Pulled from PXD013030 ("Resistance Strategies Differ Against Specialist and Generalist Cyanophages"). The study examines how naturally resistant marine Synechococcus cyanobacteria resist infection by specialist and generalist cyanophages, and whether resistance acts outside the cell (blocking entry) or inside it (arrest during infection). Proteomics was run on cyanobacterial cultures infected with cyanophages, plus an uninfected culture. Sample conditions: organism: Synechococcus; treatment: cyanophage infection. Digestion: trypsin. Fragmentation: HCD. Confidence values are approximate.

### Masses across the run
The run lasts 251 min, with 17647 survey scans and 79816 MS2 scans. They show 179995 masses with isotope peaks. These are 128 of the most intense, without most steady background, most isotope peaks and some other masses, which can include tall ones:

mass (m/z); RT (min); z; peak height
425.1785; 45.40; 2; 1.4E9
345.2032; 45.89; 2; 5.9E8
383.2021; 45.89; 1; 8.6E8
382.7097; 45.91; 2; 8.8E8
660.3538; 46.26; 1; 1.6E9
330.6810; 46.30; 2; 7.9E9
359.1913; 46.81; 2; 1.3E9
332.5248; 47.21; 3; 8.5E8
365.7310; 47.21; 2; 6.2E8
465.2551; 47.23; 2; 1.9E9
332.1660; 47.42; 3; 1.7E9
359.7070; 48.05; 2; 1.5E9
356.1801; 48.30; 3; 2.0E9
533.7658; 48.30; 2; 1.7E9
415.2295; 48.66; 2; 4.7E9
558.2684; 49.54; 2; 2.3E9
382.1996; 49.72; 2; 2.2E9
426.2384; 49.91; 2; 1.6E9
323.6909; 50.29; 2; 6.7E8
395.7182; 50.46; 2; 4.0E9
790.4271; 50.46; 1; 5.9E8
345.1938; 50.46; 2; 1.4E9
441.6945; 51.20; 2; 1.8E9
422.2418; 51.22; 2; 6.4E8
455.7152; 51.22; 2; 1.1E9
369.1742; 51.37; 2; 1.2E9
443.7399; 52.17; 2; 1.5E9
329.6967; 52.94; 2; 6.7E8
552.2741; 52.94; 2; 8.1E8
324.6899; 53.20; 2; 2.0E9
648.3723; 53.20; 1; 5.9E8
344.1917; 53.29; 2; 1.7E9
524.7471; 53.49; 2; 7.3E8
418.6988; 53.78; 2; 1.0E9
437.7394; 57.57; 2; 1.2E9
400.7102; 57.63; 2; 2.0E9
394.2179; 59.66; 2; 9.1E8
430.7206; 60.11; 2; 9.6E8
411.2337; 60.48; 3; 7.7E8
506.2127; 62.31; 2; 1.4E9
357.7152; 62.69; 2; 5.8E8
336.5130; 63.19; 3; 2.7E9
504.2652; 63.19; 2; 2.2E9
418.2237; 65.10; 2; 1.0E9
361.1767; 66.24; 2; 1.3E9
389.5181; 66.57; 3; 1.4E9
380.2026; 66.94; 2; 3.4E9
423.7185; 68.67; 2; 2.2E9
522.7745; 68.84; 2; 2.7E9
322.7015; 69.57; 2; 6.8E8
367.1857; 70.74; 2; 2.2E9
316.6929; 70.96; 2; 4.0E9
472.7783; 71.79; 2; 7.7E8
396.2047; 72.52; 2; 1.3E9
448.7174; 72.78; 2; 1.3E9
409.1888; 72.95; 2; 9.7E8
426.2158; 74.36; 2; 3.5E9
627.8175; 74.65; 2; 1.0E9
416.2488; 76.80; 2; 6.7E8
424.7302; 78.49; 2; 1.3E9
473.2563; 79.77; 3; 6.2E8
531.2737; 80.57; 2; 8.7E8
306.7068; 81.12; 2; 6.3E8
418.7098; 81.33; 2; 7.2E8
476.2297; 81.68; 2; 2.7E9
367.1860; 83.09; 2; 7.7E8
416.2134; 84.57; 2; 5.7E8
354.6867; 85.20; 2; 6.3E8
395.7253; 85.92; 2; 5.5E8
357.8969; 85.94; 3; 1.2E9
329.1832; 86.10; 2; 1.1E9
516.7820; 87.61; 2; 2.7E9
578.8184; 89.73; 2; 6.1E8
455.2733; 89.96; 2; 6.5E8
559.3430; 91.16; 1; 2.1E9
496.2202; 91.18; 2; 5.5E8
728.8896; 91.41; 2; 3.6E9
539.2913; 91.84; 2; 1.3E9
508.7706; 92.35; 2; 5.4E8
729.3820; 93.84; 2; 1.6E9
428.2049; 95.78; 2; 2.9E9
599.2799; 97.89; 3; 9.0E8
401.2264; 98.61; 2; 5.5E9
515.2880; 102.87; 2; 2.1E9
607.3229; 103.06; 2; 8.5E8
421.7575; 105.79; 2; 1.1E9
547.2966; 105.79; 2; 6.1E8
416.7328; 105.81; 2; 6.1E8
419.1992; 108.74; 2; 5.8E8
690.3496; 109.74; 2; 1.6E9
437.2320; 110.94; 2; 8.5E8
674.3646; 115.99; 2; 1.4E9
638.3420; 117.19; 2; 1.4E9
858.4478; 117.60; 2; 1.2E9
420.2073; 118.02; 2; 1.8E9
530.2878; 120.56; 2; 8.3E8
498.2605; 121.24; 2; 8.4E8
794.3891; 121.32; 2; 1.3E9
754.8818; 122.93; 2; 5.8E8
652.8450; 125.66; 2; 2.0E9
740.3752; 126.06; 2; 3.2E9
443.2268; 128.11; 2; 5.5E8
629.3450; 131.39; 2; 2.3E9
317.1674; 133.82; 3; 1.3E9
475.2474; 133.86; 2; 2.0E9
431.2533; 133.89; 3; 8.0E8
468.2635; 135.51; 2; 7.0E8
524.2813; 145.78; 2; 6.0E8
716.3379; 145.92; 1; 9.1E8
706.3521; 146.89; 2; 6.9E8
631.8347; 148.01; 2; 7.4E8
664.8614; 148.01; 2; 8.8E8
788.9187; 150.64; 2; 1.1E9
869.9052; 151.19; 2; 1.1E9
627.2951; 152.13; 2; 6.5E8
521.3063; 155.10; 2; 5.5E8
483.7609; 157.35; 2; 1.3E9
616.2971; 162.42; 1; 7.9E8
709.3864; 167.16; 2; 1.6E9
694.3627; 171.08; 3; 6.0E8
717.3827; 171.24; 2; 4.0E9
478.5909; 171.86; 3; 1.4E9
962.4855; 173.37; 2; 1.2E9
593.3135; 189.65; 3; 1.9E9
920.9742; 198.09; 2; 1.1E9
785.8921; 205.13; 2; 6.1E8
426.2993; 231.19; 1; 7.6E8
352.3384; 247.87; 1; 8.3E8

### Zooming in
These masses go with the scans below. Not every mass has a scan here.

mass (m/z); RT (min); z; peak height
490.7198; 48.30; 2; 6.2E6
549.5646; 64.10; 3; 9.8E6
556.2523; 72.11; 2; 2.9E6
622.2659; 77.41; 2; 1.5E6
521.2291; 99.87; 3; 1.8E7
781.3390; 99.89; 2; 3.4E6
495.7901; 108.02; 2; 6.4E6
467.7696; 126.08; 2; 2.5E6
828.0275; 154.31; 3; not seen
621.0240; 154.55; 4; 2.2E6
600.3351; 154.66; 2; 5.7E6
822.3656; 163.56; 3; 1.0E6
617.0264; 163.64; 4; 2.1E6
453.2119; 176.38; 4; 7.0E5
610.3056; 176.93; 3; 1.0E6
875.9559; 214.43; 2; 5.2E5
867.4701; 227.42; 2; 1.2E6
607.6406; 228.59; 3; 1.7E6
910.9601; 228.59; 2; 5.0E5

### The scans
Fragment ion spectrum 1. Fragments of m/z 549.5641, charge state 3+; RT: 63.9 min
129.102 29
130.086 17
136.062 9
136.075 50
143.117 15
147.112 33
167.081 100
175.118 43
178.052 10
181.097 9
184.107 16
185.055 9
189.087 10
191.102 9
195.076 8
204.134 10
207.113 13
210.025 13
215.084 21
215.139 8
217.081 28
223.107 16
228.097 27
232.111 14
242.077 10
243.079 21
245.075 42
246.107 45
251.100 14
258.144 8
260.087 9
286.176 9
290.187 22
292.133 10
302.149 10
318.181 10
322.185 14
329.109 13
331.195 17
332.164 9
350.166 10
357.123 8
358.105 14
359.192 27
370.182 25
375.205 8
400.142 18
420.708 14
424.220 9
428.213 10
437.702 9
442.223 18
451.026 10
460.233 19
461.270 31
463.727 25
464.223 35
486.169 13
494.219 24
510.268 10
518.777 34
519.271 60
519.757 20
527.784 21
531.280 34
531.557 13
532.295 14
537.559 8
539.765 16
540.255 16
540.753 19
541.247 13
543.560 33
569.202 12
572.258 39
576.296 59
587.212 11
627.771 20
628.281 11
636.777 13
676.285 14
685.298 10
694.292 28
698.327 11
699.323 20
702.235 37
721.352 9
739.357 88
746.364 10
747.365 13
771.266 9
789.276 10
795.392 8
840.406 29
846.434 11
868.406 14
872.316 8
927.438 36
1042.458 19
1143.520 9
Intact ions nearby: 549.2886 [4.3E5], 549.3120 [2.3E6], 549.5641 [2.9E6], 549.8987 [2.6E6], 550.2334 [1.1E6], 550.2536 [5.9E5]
Matched peaks: 147.112 y(1) +K | 461.270 y(3) +K(+57.02)E | 576.296 y(4) +D | 739.357 y(5) +Y | 370.182 y(5)^2 | 840.406 y(6) +T | 420.708 y(6)^2 | 927.438 y(7) +S | 464.223 y(7)^2 | 1042.458 y(8) +D | 1143.520 y(9) +T | 572.258 y(9)^2 | 636.777 y(10)^2 +E | 694.292 y(11)^2 +D | 129.102 y(1)-H2O | 130.086 y(1)-NH3 | 258.144 y(2)-H2O | 721.352 y(5)-H2O | 627.771 y(10)-H2O^2 | 685.298 y(11)-H2O^2 | 243.079 b(2)-NH3 | 357.123 b(3)-H2O | 358.105 b(3)-NH3 | 486.169 b(4)-H2O | 587.212 b(5)-H2O | 702.235 b(6)-H2O | 789.276 b(7)-H2O | 232.111 a(2) | 543.560 precursor-H2O^3 | 136.075 imm Y
Proposed peptide: QMDETDSTYDK(+57.02)EK, 0.75

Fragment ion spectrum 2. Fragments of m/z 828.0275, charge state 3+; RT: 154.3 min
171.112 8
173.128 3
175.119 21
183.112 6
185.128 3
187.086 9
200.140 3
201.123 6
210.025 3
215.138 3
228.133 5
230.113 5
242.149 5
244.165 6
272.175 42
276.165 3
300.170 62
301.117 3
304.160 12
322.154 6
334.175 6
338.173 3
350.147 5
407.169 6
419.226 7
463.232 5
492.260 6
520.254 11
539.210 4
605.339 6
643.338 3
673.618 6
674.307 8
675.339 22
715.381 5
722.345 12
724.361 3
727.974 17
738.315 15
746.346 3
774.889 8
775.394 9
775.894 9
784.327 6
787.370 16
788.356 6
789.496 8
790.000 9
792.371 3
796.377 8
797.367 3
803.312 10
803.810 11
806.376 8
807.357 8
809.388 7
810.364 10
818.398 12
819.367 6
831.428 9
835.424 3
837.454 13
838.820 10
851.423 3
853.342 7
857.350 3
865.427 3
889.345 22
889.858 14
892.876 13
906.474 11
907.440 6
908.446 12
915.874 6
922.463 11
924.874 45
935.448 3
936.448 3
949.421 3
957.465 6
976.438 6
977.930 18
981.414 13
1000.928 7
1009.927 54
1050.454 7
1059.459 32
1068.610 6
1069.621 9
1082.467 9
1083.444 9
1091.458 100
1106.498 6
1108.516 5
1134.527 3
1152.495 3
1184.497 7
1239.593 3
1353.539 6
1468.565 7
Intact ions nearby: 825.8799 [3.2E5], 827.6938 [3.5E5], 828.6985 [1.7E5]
Matched peaks: 175.119 y(1) +R | 304.160 y(2) +E | 738.315 y(6) | 853.342 y(7) +D | 539.210 y(9)^2 +SH | 1353.539 y(11) +FE | 1468.565 y(12) +D | 803.312 y(13)^2 +H | 889.345 y(15)^2 +TA | 924.874 y(16)^2 +A | 981.414 y(17)^2 +I | 1009.927 y(18)^2 +G | 673.618 y(18)^3 | 1091.458 y(19)^2 +Y | 727.974 y(19)^3 | 1184.497 y(20)^2 +W | 790.000 y(20)^3 | 300.170 b(2) +IW | 463.232 b(3) +Y | 520.254 b(4) +G | 746.346 b(13)^2 | 674.307 y(6)-CH4SO | 892.876 y(16)-CH4SO^2 | 915.874 y(16)-H2O^2 | 949.421 y(17)-CH4SO^2 | 977.930 y(18)-CH4SO^2 | 1000.928 y(18)-H2O^2 | 1059.459 y(19)-CH4SO^2 | 1152.495 y(20)-CH4SO^2 | 272.175 a(2) | 492.260 a(4) | 171.112 internal GI | 185.128 internal IA | 242.149 internal GIA | 322.154 internal WY-CO | 334.175 internal YGI | 350.147 internal WY | 407.169 internal WYG | 803.810 y(13)^2 iso1
Proposed peptide: IWYGIATAHDFESHDGM(+15.99)TEER with an M+1 precursor, 0.99

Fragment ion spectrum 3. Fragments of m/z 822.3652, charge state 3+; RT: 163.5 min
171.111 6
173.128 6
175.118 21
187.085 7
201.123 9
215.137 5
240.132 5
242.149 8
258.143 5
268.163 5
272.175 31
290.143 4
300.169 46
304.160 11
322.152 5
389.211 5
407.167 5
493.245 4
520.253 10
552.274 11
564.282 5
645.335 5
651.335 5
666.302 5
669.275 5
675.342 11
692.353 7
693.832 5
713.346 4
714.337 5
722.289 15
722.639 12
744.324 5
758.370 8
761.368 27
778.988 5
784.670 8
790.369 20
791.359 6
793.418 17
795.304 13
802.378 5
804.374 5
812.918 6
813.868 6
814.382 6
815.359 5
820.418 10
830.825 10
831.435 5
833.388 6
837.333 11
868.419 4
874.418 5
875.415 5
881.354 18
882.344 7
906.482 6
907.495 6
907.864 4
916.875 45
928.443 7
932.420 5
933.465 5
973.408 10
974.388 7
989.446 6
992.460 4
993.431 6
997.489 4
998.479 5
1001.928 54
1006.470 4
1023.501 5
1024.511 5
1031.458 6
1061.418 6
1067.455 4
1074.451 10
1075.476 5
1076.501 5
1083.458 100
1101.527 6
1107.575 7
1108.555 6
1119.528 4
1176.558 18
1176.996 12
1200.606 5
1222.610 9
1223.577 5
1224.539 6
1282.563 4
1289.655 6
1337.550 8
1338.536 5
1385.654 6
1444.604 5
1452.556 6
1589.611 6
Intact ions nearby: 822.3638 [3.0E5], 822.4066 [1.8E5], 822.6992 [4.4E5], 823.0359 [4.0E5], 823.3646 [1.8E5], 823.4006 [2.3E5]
Matched peaks: 175.118 y(1) +R | 304.160 y(2) +E | 837.333 y(7) | 974.388 y(8) +H | 1061.418 y(9) +S | 1337.550 y(11) +FE | 669.275 y(11)^2 | 1452.556 y(12) +D | 1589.611 y(13) +H | 795.304 y(13)^2 | 830.825 y(14)^2 +A | 881.354 y(15)^2 +T | 916.875 y(16)^2 +A | 973.408 y(17)^2 +I | 1001.928 y(18)^2 +G | 1083.458 y(19)^2 +Y | 722.639 y(19)^3 | 784.670 y(20)^3 +W | 300.169 b(2) +IW | 520.253 b(4) +YG | 907.864 y(16)-H2O^2 | 993.431 y(18)-NH3^2 | 1074.451 y(19)-H2O^2 | 693.832 b(12)-H2O^2 | 272.175 a(2) | 171.111 internal GI | 242.149 internal GIA | 407.167 internal WYG
Proposed peptide: IWYGIATAHDFESHDGMTEER, 0.99

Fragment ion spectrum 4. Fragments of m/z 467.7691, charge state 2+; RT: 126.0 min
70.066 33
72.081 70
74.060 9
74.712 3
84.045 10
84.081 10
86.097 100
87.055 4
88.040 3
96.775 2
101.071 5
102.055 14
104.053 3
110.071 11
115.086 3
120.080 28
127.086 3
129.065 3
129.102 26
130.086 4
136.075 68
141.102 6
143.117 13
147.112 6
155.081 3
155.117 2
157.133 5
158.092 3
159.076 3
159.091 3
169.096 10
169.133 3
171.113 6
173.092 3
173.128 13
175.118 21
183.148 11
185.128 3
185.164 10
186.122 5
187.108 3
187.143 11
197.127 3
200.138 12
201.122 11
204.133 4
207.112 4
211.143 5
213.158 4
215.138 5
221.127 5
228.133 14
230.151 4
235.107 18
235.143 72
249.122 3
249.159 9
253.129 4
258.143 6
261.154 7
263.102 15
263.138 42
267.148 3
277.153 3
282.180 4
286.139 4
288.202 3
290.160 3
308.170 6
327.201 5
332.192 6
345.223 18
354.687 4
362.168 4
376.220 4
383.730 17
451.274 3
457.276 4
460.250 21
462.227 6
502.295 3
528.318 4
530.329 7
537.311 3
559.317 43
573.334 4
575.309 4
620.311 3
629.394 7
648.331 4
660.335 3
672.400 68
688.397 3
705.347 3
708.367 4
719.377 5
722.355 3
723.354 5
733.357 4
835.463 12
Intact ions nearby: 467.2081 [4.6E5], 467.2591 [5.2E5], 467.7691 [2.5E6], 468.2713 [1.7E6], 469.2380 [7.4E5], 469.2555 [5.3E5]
Matched peaks: 175.118 y(1) +R | 345.223 y(3) +VA | 460.250 y(4) +D | 559.317 y(5) +V | 672.400 y(6) +I | 835.463 y(7) +Y | 263.138 b(2) +VY | 376.220 b(3) +I | 158.092 y(1)-NH3 | 457.276 b(4)-H2O | 235.143 a(2) | 143.117 internal VA-CO | 171.113 internal VA | 185.164 internal IV-CO | 213.158 internal IV | 249.159 internal YI-CO | 277.153 internal YI | 286.139 internal DVA | 72.081 imm V | 86.097 imm L/I | 88.040 imm D | 136.075 imm Y
Proposed peptide: VYIVDVAR, 0.99

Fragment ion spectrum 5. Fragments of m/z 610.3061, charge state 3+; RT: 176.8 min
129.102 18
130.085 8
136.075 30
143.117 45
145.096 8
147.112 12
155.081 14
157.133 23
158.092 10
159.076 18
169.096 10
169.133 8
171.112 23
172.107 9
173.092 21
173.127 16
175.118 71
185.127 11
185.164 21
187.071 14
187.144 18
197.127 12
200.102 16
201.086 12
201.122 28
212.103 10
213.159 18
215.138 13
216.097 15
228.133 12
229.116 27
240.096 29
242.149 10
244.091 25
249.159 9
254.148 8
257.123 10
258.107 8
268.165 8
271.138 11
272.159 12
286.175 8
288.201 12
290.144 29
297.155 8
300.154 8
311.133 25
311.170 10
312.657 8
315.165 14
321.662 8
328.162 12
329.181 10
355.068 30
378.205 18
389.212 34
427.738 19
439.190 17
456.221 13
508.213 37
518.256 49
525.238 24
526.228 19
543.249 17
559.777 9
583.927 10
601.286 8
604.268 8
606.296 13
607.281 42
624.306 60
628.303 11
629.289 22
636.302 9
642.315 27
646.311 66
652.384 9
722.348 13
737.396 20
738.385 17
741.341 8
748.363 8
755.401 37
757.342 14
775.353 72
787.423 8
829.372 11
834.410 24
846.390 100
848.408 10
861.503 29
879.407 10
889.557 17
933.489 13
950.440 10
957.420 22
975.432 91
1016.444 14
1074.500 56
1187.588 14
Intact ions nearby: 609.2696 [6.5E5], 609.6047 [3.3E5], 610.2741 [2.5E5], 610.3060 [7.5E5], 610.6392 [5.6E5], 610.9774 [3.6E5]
Matched peaks: 175.118 y(1) +R | 290.144 y(2) +D | 389.212 y(3) +V | 518.256 y(4) +E | 646.311 y(5) +Q | 775.353 y(6) +E | 846.390 y(7) +A | 975.432 y(8) +E | 1074.500 y(9) +V | 1187.588 y(10) +I | 257.123 b(2) +(+57.02)-QA | 328.162 b(3) +A | 456.221 b(4) +Q | 543.249 b(5) +S | 642.315 b(6) +V | 755.401 b(7) +I | 628.303 y(5)-H2O | 629.289 y(5)-NH3 | 757.342 y(6)-H2O | 829.372 y(7)-NH3 | 957.420 y(8)-H2O | 240.096 b(2)-NH3 | 311.133 b(3)-NH3 | 439.190 b(4)-NH3 | 525.238 b(5)-H2O | 624.306 b(6)-H2O | 737.396 b(7)-H2O | 158.092 a(1) | 172.107 internal AQ-CO | 173.092 internal EA-CO | 185.164 internal VI-CO | 200.102 internal AQ | 201.086 internal EA | 201.122 internal VE-CO | 213.159 internal VI | 216.097 internal QS | 229.116 internal VE | 258.107 internal EQ | 271.138 internal AAQ | 297.155 internal QSV-H2O | 300.154 internal VEA | 315.165 internal QSV
Proposed peptide: (+57.02)-QAAQSVIVEAEQEVDR, 0.60

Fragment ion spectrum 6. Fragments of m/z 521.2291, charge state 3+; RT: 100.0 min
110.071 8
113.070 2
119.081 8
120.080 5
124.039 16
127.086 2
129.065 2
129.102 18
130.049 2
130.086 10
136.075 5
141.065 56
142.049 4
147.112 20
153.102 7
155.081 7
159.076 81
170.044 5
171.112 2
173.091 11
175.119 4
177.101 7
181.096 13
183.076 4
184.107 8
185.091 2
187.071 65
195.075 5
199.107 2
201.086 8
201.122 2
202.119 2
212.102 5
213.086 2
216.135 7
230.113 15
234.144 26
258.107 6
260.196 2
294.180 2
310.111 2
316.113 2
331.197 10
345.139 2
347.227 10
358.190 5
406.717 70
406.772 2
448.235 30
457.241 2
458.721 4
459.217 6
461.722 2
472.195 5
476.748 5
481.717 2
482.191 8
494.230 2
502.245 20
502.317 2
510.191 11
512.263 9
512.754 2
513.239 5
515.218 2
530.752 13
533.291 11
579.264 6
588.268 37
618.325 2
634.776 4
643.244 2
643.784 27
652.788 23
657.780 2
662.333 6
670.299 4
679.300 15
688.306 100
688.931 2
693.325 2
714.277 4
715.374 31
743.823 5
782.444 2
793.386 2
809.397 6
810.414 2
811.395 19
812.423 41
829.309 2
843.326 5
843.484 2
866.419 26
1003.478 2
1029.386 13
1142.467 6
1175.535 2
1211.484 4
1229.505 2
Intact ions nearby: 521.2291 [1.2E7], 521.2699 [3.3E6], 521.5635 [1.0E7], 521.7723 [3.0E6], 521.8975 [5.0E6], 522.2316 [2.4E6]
Matched peaks: 147.112 y(1) +K | 234.144 y(2) +S | 347.227 y(3) +L | 533.291 y(5) +GE | 662.333 y(6) +E | 809.397 y(7) +F | 866.419 y(8) +G | 1003.478 y(9) +H | 502.245 y(9)^2 | 530.752 y(10)^2 +G | 1175.535 y(11) +D | 588.268 y(11)^2 | 652.788 y(12)^2 +E | 688.306 y(13)^2 +A | 187.071 b(2) +GE | 258.107 b(3) +A | 1029.386 b(10) | 129.102 y(1)-H2O | 130.086 y(1)-NH3 | 216.135 y(2)-H2O | 579.264 y(11)-H2O^2 | 643.784 y(12)-H2O^2 | 679.300 y(13)-H2O^2 | 743.823 y(14)-H2O^2 | 159.076 a(2) | 230.113 a(3) | 173.091 internal EA-CO | 183.076 internal EA-H2O | 201.086 internal EA | 201.122 internal LS | 310.111 internal DGH | 316.113 internal AED | 110.071 imm H | 120.080 imm F
Proposed peptide: GEAEDGHGFEGELSK, 0.99

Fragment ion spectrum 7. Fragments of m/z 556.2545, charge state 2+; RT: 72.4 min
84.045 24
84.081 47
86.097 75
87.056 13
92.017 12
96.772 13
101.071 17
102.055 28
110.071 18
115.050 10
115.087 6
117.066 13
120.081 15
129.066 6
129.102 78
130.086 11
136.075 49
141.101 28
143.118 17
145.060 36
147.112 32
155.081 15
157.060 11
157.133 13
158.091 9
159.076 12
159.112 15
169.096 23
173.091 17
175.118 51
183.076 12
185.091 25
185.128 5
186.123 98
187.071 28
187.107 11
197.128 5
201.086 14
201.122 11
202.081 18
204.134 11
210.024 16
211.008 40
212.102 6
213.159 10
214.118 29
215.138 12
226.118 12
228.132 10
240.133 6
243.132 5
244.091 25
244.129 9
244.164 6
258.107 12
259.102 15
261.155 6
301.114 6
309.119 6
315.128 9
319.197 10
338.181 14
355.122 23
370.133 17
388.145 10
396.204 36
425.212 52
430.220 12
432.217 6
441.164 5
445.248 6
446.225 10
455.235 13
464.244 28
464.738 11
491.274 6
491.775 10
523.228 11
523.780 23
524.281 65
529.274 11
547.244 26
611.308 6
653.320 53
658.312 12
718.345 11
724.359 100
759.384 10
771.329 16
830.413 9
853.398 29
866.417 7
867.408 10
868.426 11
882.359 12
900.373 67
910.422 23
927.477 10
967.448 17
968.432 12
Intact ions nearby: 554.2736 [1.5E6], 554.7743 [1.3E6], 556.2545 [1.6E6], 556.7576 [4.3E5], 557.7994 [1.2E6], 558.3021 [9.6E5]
Matched peaks: 175.118 y(1) +R | 338.181 y(2) +Y | 425.212 y(3) +S | 524.281 y(4) +V | 653.320 y(5) +E | 724.359 y(6) +A | 853.398 y(7) +E | 910.422 y(8) +G | 967.448 y(9) +G | 145.060 b(2) +SG | 202.081 b(3) +G | 259.102 b(4) +G | 388.145 b(5) +E | 158.091 y(1)-NH3 | 370.133 b(5)-H2O | 117.066 a(2) | 547.244 precursor-H2O^2 | 244.091 internal GGE | 258.107 internal GEA | 301.114 internal GGGE | 315.128 internal GGEA | 84.045 imm E-H2O | 102.055 imm E | 136.075 imm Y
Proposed peptide: SGGGEAEVSYR, 0.99

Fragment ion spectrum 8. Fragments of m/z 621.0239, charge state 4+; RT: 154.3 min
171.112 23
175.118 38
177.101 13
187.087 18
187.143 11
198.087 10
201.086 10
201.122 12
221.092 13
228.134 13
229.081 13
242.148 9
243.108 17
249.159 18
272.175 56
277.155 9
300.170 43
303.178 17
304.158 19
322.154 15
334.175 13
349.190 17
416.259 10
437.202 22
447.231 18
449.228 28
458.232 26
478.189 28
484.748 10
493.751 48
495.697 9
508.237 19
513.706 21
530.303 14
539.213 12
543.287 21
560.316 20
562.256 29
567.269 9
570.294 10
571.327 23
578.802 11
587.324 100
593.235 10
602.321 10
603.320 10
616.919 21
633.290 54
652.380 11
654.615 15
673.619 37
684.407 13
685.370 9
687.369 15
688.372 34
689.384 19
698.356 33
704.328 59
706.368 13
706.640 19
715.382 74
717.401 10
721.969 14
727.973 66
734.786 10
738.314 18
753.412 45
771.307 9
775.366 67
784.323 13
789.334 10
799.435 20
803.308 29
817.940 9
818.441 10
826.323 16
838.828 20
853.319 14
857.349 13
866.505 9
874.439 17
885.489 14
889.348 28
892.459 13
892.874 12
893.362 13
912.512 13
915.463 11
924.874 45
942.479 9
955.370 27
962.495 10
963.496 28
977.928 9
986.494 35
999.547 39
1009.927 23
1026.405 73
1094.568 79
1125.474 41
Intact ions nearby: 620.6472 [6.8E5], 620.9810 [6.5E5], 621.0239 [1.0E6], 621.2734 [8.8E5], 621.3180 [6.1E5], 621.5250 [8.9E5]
Compared with scan 3, this peptide measures about 15.99 Da heavier. Recurring here: that scan's b(2), y(1) and y(2). Shifted by that mass, divided by the ion's charge: that scan's y(7) to 853.319, y(13)^2 to 803.308, y(14)^2 to 838.828, y(15)^2 to 889.348, y(16)^2 to 924.874.
Matched peaks: 175.118 y(1) +R | 304.158 y(2) +E | 738.314 y(6) | 853.319 y(7) +D | 495.697 y(8)^2 +H | 539.213 y(9)^2 +S | 734.786 y(12)^2 +DFE | 803.308 y(13)^2 +H | 838.828 y(14)^2 +A | 889.348 y(15)^2 +T | 593.235 y(15)^3 | 924.874 y(16)^2 +A | 616.919 y(16)^3 | 654.615 y(17)^3 +I | 1009.927 y(18)^2 +G | 673.619 y(18)^3 | 727.973 y(19)^3 +Y | 300.170 b(2) +IW | 789.334 y(7)-CH4SO | 857.349 y(15)-CH4SO^2 | 892.874 y(16)-CH4SO^2 | 977.928 y(18)-CH4SO^2 | 272.175 a(2) | 242.148 internal GIA | 334.175 internal YGI
Proposed peptide: IWYGIATAHDFESHDGM(+15.99)TEER, 0.99

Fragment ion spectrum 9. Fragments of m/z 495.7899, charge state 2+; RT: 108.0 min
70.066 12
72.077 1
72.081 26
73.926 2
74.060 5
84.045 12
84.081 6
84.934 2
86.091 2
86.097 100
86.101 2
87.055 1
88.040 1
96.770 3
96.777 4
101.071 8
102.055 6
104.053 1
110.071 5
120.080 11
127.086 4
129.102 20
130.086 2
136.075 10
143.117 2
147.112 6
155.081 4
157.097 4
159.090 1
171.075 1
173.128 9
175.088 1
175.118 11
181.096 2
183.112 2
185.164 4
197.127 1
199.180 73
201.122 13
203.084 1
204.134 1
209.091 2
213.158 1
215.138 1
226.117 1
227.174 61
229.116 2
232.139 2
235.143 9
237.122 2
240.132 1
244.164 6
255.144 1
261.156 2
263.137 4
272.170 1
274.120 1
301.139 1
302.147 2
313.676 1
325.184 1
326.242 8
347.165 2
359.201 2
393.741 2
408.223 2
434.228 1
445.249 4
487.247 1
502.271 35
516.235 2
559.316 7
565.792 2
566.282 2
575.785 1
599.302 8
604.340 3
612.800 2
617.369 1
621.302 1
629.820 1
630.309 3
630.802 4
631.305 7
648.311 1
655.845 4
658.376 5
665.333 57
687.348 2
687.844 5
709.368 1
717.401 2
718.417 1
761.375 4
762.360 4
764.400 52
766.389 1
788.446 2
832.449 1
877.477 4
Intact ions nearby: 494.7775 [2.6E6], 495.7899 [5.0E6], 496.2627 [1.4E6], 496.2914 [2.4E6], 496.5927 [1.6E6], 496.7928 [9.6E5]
Matched peaks: 175.118 y(1) +R | 445.249 y(4) +AQA | 502.271 y(5) +G | 665.333 y(6) +Y | 764.400 y(7) +V | 877.477 y(8) +L | 227.174 b(2) +LL | 326.242 b(3) +V | 648.311 y(6)-NH3 | 199.180 a(2) | 185.164 internal LV-CO | 213.158 internal LV | 235.143 internal VY-CO | 263.137 internal VY | 72.081 imm V | 84.045 imm Q-NH3 | 86.097 imm L/I | 101.071 imm Q | 136.075 imm Y
Proposed peptide: LLVYGAQAR, 0.99

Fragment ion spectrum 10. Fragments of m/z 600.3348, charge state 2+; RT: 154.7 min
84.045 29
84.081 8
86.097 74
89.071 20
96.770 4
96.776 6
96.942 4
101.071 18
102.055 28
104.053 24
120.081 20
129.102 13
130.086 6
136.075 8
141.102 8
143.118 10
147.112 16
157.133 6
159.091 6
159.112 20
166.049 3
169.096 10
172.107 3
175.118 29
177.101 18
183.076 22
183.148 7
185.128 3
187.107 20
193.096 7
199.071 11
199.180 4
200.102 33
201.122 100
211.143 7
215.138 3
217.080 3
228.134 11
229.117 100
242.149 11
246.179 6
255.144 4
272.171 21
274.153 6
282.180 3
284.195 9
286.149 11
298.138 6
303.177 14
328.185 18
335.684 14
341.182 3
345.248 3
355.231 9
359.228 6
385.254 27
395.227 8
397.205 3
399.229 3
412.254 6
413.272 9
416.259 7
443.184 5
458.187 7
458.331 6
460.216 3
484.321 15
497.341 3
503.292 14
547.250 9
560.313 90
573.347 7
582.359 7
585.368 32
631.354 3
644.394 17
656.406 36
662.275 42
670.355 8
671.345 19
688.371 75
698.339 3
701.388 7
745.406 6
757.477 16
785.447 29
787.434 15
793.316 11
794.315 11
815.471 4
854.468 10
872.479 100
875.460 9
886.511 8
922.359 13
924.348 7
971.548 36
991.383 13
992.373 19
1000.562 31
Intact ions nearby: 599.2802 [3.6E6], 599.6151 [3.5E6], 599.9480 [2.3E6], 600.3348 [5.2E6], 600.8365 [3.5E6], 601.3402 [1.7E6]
Matched peaks: 147.112 y(1) +K | 246.179 y(2) +V | 345.248 y(3) +V | 458.331 y(4) +L | 644.394 y(6) +AD | 757.477 y(7) +L | 1000.562 y(9) +NE | 200.102 b(2) +AQ | 443.184 b(4) +NE | 129.102 y(1)-H2O | 130.086 y(1)-NH3 | 183.076 b(2)-NH3 | 172.107 a(2) | 286.149 a(3) | 84.045 imm E-H2O | 84.081 imm K-NH3 | 86.097 imm L/I | 101.071 imm Q | 102.055 imm E
Proposed peptide: AQNELADLVVK, 0.99

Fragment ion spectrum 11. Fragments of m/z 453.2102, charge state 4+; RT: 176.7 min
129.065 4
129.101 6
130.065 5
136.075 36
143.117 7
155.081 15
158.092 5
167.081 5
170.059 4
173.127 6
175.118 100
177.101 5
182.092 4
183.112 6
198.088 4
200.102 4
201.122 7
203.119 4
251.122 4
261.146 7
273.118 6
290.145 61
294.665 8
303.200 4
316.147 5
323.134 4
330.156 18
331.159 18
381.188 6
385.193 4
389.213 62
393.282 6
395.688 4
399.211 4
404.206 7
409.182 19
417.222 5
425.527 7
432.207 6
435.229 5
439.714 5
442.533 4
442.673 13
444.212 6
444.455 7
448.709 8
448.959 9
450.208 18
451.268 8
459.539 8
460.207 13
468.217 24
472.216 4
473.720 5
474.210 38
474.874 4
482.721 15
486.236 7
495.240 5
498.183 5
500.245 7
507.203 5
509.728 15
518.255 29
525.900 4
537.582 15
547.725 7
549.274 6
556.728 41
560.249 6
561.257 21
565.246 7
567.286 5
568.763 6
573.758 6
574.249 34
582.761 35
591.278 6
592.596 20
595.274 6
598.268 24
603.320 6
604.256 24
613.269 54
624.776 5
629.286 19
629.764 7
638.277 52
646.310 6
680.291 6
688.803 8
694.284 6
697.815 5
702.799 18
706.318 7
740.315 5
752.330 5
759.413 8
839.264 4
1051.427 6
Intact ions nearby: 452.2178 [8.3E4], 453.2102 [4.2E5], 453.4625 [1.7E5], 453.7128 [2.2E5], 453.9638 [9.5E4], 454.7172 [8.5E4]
Matched peaks: 175.118 y(1) +R | 290.145 y(2) +D | 389.213 y(3) +V | 518.255 y(4) +E | 646.310 y(5) +Q | 442.673 y(7)^2 +AE(+37.95) | 556.728 y(9)^2 +VE | 613.269 y(10)^2 +I | 706.318 y(12)^2 +SV | 200.102 b(2) +QA | 158.092 y(1)-NH3 | 273.118 y(2)-NH3 | 500.245 y(4)-H2O | 629.286 y(5)-NH3 | 498.183 y(8)-H2O^2 | 547.725 y(9)-H2O^2 | 182.092 b(2)-H2O | 381.188 b(4)-H2O | 468.217 b(5)-H2O | 567.286 b(6)-H2O | 448.709 precursor-H2O^4 | 448.959 precursor-NH3^4
Proposed peptide: QAAQSVIVEAEQEVDR, carrying a calcium ion in place of two protons (+37.947 Da) at an undetermined site, 0.90

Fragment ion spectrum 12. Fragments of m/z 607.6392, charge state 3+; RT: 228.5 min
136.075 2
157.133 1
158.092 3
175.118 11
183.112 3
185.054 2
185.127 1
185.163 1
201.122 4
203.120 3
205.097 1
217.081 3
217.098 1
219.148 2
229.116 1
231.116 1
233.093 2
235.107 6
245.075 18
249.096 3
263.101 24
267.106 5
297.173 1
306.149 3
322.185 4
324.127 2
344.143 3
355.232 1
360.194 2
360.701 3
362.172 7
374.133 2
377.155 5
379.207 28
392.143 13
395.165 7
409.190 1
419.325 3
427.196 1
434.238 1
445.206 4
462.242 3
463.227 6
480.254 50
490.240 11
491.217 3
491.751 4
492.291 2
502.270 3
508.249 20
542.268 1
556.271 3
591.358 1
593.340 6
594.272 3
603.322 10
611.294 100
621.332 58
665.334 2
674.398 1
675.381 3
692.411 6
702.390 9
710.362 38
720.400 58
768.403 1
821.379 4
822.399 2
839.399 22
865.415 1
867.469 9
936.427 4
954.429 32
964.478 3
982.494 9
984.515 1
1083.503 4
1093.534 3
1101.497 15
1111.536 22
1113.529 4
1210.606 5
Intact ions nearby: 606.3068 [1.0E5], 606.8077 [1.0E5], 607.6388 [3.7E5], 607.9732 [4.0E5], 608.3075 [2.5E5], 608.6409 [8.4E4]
Matched peaks: 175.118 y(1) +R | 322.185 y(2) +F | 379.207 y(3) +G | 480.254 y(4) +T | 611.294 y(5) +M | 306.149 y(5)^2 | 710.362 y(6) +V | 839.399 y(7) +E | 954.429 y(8) +D | 1101.497 y(9) +F | 267.106 b(2) +EH | 324.127 b(3) +G | 395.165 b(4) +A | 508.249 b(5) +L | 621.332 b(6) +L | 720.400 b(7) +V | 360.701 b(7)^2 | 867.469 b(8) +F | 434.238 b(8)^2 | 982.494 b(9) +D | 491.751 b(9)^2 | 1111.536 b(10) +E | 556.271 b(10)^2 | 1210.606 b(11) +V | 158.092 y(1)-NH3 | 462.242 y(4)-H2O | 463.227 y(4)-NH3 | 594.272 y(5)-NH3 | 936.427 y(8)-H2O | 249.096 b(2)-H2O | 377.155 b(4)-H2O | 490.240 b(5)-H2O | 603.322 b(6)-H2O | 702.390 b(7)-H2O | 964.478 b(9)-H2O | 1093.534 b(10)-H2O | 593.340 a(6) | 157.133 internal AL-CO | 185.127 internal AL | 201.122 internal EV-CO | 203.120 internal VM-CO | 205.097 internal GF | 217.081 internal DE-CO | 229.116 internal EV | 231.116 internal VM | 233.093 internal MT | 235.107 internal FD-CO | 245.075 internal DE | 263.101 internal FD | 344.143 internal DEV | 355.232 internal GALL | 362.172 internal VFD | 374.133 internal FDE-H2O | 392.143 internal FDE
Proposed peptide: EHGALLVFDEVMTGFR, 0.99

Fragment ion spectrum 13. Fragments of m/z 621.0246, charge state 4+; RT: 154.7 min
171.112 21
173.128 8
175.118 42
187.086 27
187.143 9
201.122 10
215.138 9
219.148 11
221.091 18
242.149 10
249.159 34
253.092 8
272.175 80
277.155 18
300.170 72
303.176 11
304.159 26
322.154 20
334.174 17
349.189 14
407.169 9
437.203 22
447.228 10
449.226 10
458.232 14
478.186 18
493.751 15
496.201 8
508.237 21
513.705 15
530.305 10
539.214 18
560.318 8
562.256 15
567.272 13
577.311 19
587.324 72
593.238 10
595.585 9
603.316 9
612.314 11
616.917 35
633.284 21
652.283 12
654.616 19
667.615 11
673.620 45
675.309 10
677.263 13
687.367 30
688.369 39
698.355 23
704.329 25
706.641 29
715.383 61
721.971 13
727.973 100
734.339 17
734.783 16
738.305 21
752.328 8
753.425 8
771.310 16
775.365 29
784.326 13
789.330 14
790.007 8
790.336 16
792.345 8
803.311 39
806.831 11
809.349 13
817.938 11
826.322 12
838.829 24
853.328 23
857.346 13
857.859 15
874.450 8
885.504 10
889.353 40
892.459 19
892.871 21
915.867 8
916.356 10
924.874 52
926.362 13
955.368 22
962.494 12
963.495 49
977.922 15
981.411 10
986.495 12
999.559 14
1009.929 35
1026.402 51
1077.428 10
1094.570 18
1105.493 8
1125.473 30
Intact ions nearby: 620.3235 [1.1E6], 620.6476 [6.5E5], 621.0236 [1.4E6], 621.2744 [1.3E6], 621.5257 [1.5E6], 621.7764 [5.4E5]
Same precursor as scan 8 and at about the same time. Recurring here: that scan's y(15)^2, y(15)^3, y(16)^2, y(16)^3, y(17)^3, y(18)^2, y(18)^3 and y(19)^3.
Matched peaks: 175.118 y(1) +R | 304.159 y(2) +E | 738.305 y(6) | 853.328 y(7) +D | 1077.428 y(9) +SH | 539.214 y(9)^2 | 677.263 y(11)^2 +FE | 734.783 y(12)^2 +D | 803.311 y(13)^2 +H | 838.829 y(14)^2 +A | 889.353 y(15)^2 +T | 593.238 y(15)^3 | 924.874 y(16)^2 +A | 616.917 y(16)^3 | 981.411 y(17)^2 +I | 654.616 y(17)^3 | 1009.929 y(18)^2 +G | 673.620 y(18)^3 | 727.973 y(19)^3 +Y | 790.007 y(20)^3 +W | 300.170 b(2) +IW | 789.330 y(7)-CH4SO | 771.310 y(13)-CH4SO^2 | 806.831 y(14)-CH4SO^2 | 892.871 y(16)-CH4SO^2 | 915.867 y(16)-H2O^2 | 916.356 y(16)-NH3^2 | 977.922 y(18)-CH4SO^2 | 272.175 a(2) | 242.149 internal GIA | 334.174 internal YGI | 407.169 internal WYG | 790.336 y(20)^3 iso1
Proposed peptide: IWYGIATAHDFESHDGM(+15.99)TEER, 0.99

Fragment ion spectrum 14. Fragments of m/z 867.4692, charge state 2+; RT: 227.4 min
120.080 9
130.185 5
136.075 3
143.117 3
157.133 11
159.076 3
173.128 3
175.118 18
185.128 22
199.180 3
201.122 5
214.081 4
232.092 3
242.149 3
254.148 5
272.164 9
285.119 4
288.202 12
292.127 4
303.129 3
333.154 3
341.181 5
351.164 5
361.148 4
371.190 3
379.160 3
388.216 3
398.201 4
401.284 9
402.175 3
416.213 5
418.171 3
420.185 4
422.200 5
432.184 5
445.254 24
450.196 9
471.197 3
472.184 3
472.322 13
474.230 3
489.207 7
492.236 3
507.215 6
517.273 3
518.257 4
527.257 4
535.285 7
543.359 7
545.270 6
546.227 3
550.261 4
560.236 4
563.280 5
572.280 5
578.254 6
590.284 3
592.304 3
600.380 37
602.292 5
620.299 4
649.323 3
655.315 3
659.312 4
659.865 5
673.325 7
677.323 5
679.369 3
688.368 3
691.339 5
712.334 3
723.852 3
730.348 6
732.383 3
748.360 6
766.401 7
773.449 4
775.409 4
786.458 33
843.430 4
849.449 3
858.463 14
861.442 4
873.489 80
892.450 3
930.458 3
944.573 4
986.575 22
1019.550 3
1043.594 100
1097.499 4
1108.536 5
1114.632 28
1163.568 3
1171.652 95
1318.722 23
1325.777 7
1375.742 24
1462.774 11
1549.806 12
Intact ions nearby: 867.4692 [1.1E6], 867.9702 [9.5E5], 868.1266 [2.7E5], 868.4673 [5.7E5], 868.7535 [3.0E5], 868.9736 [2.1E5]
Matched peaks: 175.118 y(1) +R | 288.202 y(2) +L | 401.284 y(3) +L | 472.322 y(4) +A | 543.359 y(5) +A | 600.380 y(6) +G | 786.458 y(7) +W | 873.489 y(8) +S | 986.575 y(9) +L | 1043.594 y(10) +G | 1114.632 y(11) +A | 1171.652 y(12) +G | 1318.722 y(13) +F | 659.865 y(13)^2 | 1375.742 y(14) +G | 688.368 y(14)^2 | 1462.774 y(15) +S | 1549.806 y(16) +S | 775.409 y(16)^2 | 185.128 b(2) +IA | 416.213 b(5) +SSG | 563.280 b(6) +F | 620.299 b(7) +G | 691.339 b(8) +A | 748.360 b(9) +G | 861.442 b(10) +L | 679.369 y(14)-H2O^2 | 766.401 y(16)-H2O^2 | 254.148 b(3)-H2O | 341.181 b(4)-H2O | 398.201 b(5)-H2O | 545.270 b(6)-H2O | 602.292 b(7)-H2O | 673.325 b(8)-H2O | 730.348 b(9)-H2O | 843.430 b(10)-H2O | 930.458 b(11)-H2O | 157.133 a(2) | 388.216 a(5) | 535.285 a(6) | 592.304 a(7) | 858.463 precursor-H2O^2 | 159.076 internal AS | 173.128 internal LS-CO | 201.122 internal LS | 214.081 internal SSG-H2O | 232.092 internal SSG | 242.149 internal AGL | 292.127 internal SGF | 303.129 internal ASSG | 333.154 internal GFGA | 379.160 internal SSGF | 402.175 internal SWGA | 120.080 imm F
Proposed peptide: IASSGFGAGLSWGAALLR, 0.99

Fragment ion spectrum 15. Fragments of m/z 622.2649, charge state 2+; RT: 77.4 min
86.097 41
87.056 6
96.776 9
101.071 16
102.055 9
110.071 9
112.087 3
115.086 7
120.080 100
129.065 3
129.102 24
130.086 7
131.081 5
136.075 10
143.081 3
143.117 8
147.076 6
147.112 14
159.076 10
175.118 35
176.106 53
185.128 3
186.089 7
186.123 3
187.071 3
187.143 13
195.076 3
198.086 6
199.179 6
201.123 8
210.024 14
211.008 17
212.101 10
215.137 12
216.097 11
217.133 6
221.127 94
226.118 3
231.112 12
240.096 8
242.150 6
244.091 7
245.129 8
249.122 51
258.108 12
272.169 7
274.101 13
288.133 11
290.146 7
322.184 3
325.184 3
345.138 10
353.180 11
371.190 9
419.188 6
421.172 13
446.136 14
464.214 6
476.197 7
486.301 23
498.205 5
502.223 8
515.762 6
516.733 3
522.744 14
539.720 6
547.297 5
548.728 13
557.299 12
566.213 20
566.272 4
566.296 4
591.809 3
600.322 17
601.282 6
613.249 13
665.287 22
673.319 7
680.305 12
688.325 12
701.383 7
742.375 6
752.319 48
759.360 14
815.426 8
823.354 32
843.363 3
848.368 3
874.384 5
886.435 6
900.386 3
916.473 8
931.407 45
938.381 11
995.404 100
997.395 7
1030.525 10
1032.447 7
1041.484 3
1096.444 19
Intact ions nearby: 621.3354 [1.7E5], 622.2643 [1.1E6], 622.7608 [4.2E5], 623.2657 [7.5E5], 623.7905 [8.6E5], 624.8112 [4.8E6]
Matched peaks: 175.118 y(1) +R | 290.146 y(2) +D | 419.188 y(3) +E | 665.287 y(5) +VM(+15.99) | 752.319 y(6) +S | 823.354 y(7) +A | 938.381 y(8) +D | 995.404 y(9) +G | 498.205 y(9)^2 | 1096.444 y(10) +T | 548.728 y(10)^2 | 249.122 b(2) +FT | 421.172 b(4) +GD | 502.223 y(4)-CH4SO | 688.325 y(6)-CH4SO | 759.360 y(7)-CH4SO | 874.384 y(8)-CH4SO | 931.407 y(9)-CH4SO | 1032.447 y(10)-CH4SO | 516.733 y(10)-CH4SO^2 | 539.720 y(10)-H2O^2 | 231.112 b(2)-H2O | 288.133 b(3)-H2O | 221.127 a(2) | 131.081 internal TG-CO | 159.076 internal TG | 187.071 internal DA | 244.091 internal GDA | 274.101 internal TGD | 345.138 internal TGDA | 102.055 imm E | 112.087 imm R-NH3 | 120.080 imm F
Proposed peptide: FTGDASVM(+15.99)EDR, 0.99

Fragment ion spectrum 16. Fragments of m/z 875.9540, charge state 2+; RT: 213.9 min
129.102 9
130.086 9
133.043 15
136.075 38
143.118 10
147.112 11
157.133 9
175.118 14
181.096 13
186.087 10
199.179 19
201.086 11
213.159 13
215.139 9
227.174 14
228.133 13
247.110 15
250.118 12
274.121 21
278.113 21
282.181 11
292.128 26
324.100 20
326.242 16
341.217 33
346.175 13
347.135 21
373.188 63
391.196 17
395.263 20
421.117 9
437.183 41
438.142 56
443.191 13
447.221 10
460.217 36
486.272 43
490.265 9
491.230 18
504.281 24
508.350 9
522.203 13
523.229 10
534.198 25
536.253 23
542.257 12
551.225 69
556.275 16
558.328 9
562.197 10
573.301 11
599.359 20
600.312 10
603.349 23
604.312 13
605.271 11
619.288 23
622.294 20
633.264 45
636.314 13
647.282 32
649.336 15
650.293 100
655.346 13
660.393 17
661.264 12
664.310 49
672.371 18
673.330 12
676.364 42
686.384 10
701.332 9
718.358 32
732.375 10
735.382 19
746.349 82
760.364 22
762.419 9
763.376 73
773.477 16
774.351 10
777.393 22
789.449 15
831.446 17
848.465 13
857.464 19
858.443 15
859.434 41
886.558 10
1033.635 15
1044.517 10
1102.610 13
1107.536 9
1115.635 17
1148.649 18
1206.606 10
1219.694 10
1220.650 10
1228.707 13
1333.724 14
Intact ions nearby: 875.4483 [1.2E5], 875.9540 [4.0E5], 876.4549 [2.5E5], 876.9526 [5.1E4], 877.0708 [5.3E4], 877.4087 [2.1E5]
Matched peaks: 147.112 y(1) +K | 676.364 y(5) | 789.449 y(6) +L | 1102.610 y(9) +AEI | 292.128 b(2) +YQ | 129.102 y(1)-H2O | 130.086 y(1)-NH3 | 274.121 b(2)-H2O | 136.075 imm Y
Proposed peptide: YQAGASAAEILPD(+57.02)FLK, 0.35

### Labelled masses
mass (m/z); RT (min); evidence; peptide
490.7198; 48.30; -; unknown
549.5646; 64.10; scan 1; QMDETDSTYDK(+57.02)EK (uncertain)
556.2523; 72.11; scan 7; SGGGEAEVSYR
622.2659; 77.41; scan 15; FTGDASVM(+15.99)EDR
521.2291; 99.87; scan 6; GEAEDGHGFEGELSK
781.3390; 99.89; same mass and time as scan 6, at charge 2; GEAEDGHGFEGELSK
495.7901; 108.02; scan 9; LLVYGAQAR
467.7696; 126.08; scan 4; VYIVDVAR
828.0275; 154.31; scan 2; IWYGIATAHDFESHDGM(+15.99)TEER with an M+1 precursor
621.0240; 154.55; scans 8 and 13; IWYGIATAHDFESHDGM(+15.99)TEER
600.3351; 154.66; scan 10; AQNELADLVVK
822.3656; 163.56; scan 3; IWYGIATAHDFESHDGMTEER
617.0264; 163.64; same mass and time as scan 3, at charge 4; IWYGIATAHDFESHDGMTEER
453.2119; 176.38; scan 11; QAAQSVIVEAEQEVDR and a calcium ion in place of two protons (+37.947 Da), position not fixed by the fragments
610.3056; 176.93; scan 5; (+57.02)-QAAQSVIVEAEQEVDR (uncertain)
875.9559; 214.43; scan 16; YQAGASAAEILPD(+57.02)FLK (only a guess)
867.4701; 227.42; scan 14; IASSGFGAGLSWGAALLR
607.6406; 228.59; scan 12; EHGALLVFDEVMTGFR
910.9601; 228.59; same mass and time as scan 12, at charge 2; EHGALLVFDEVMTGFR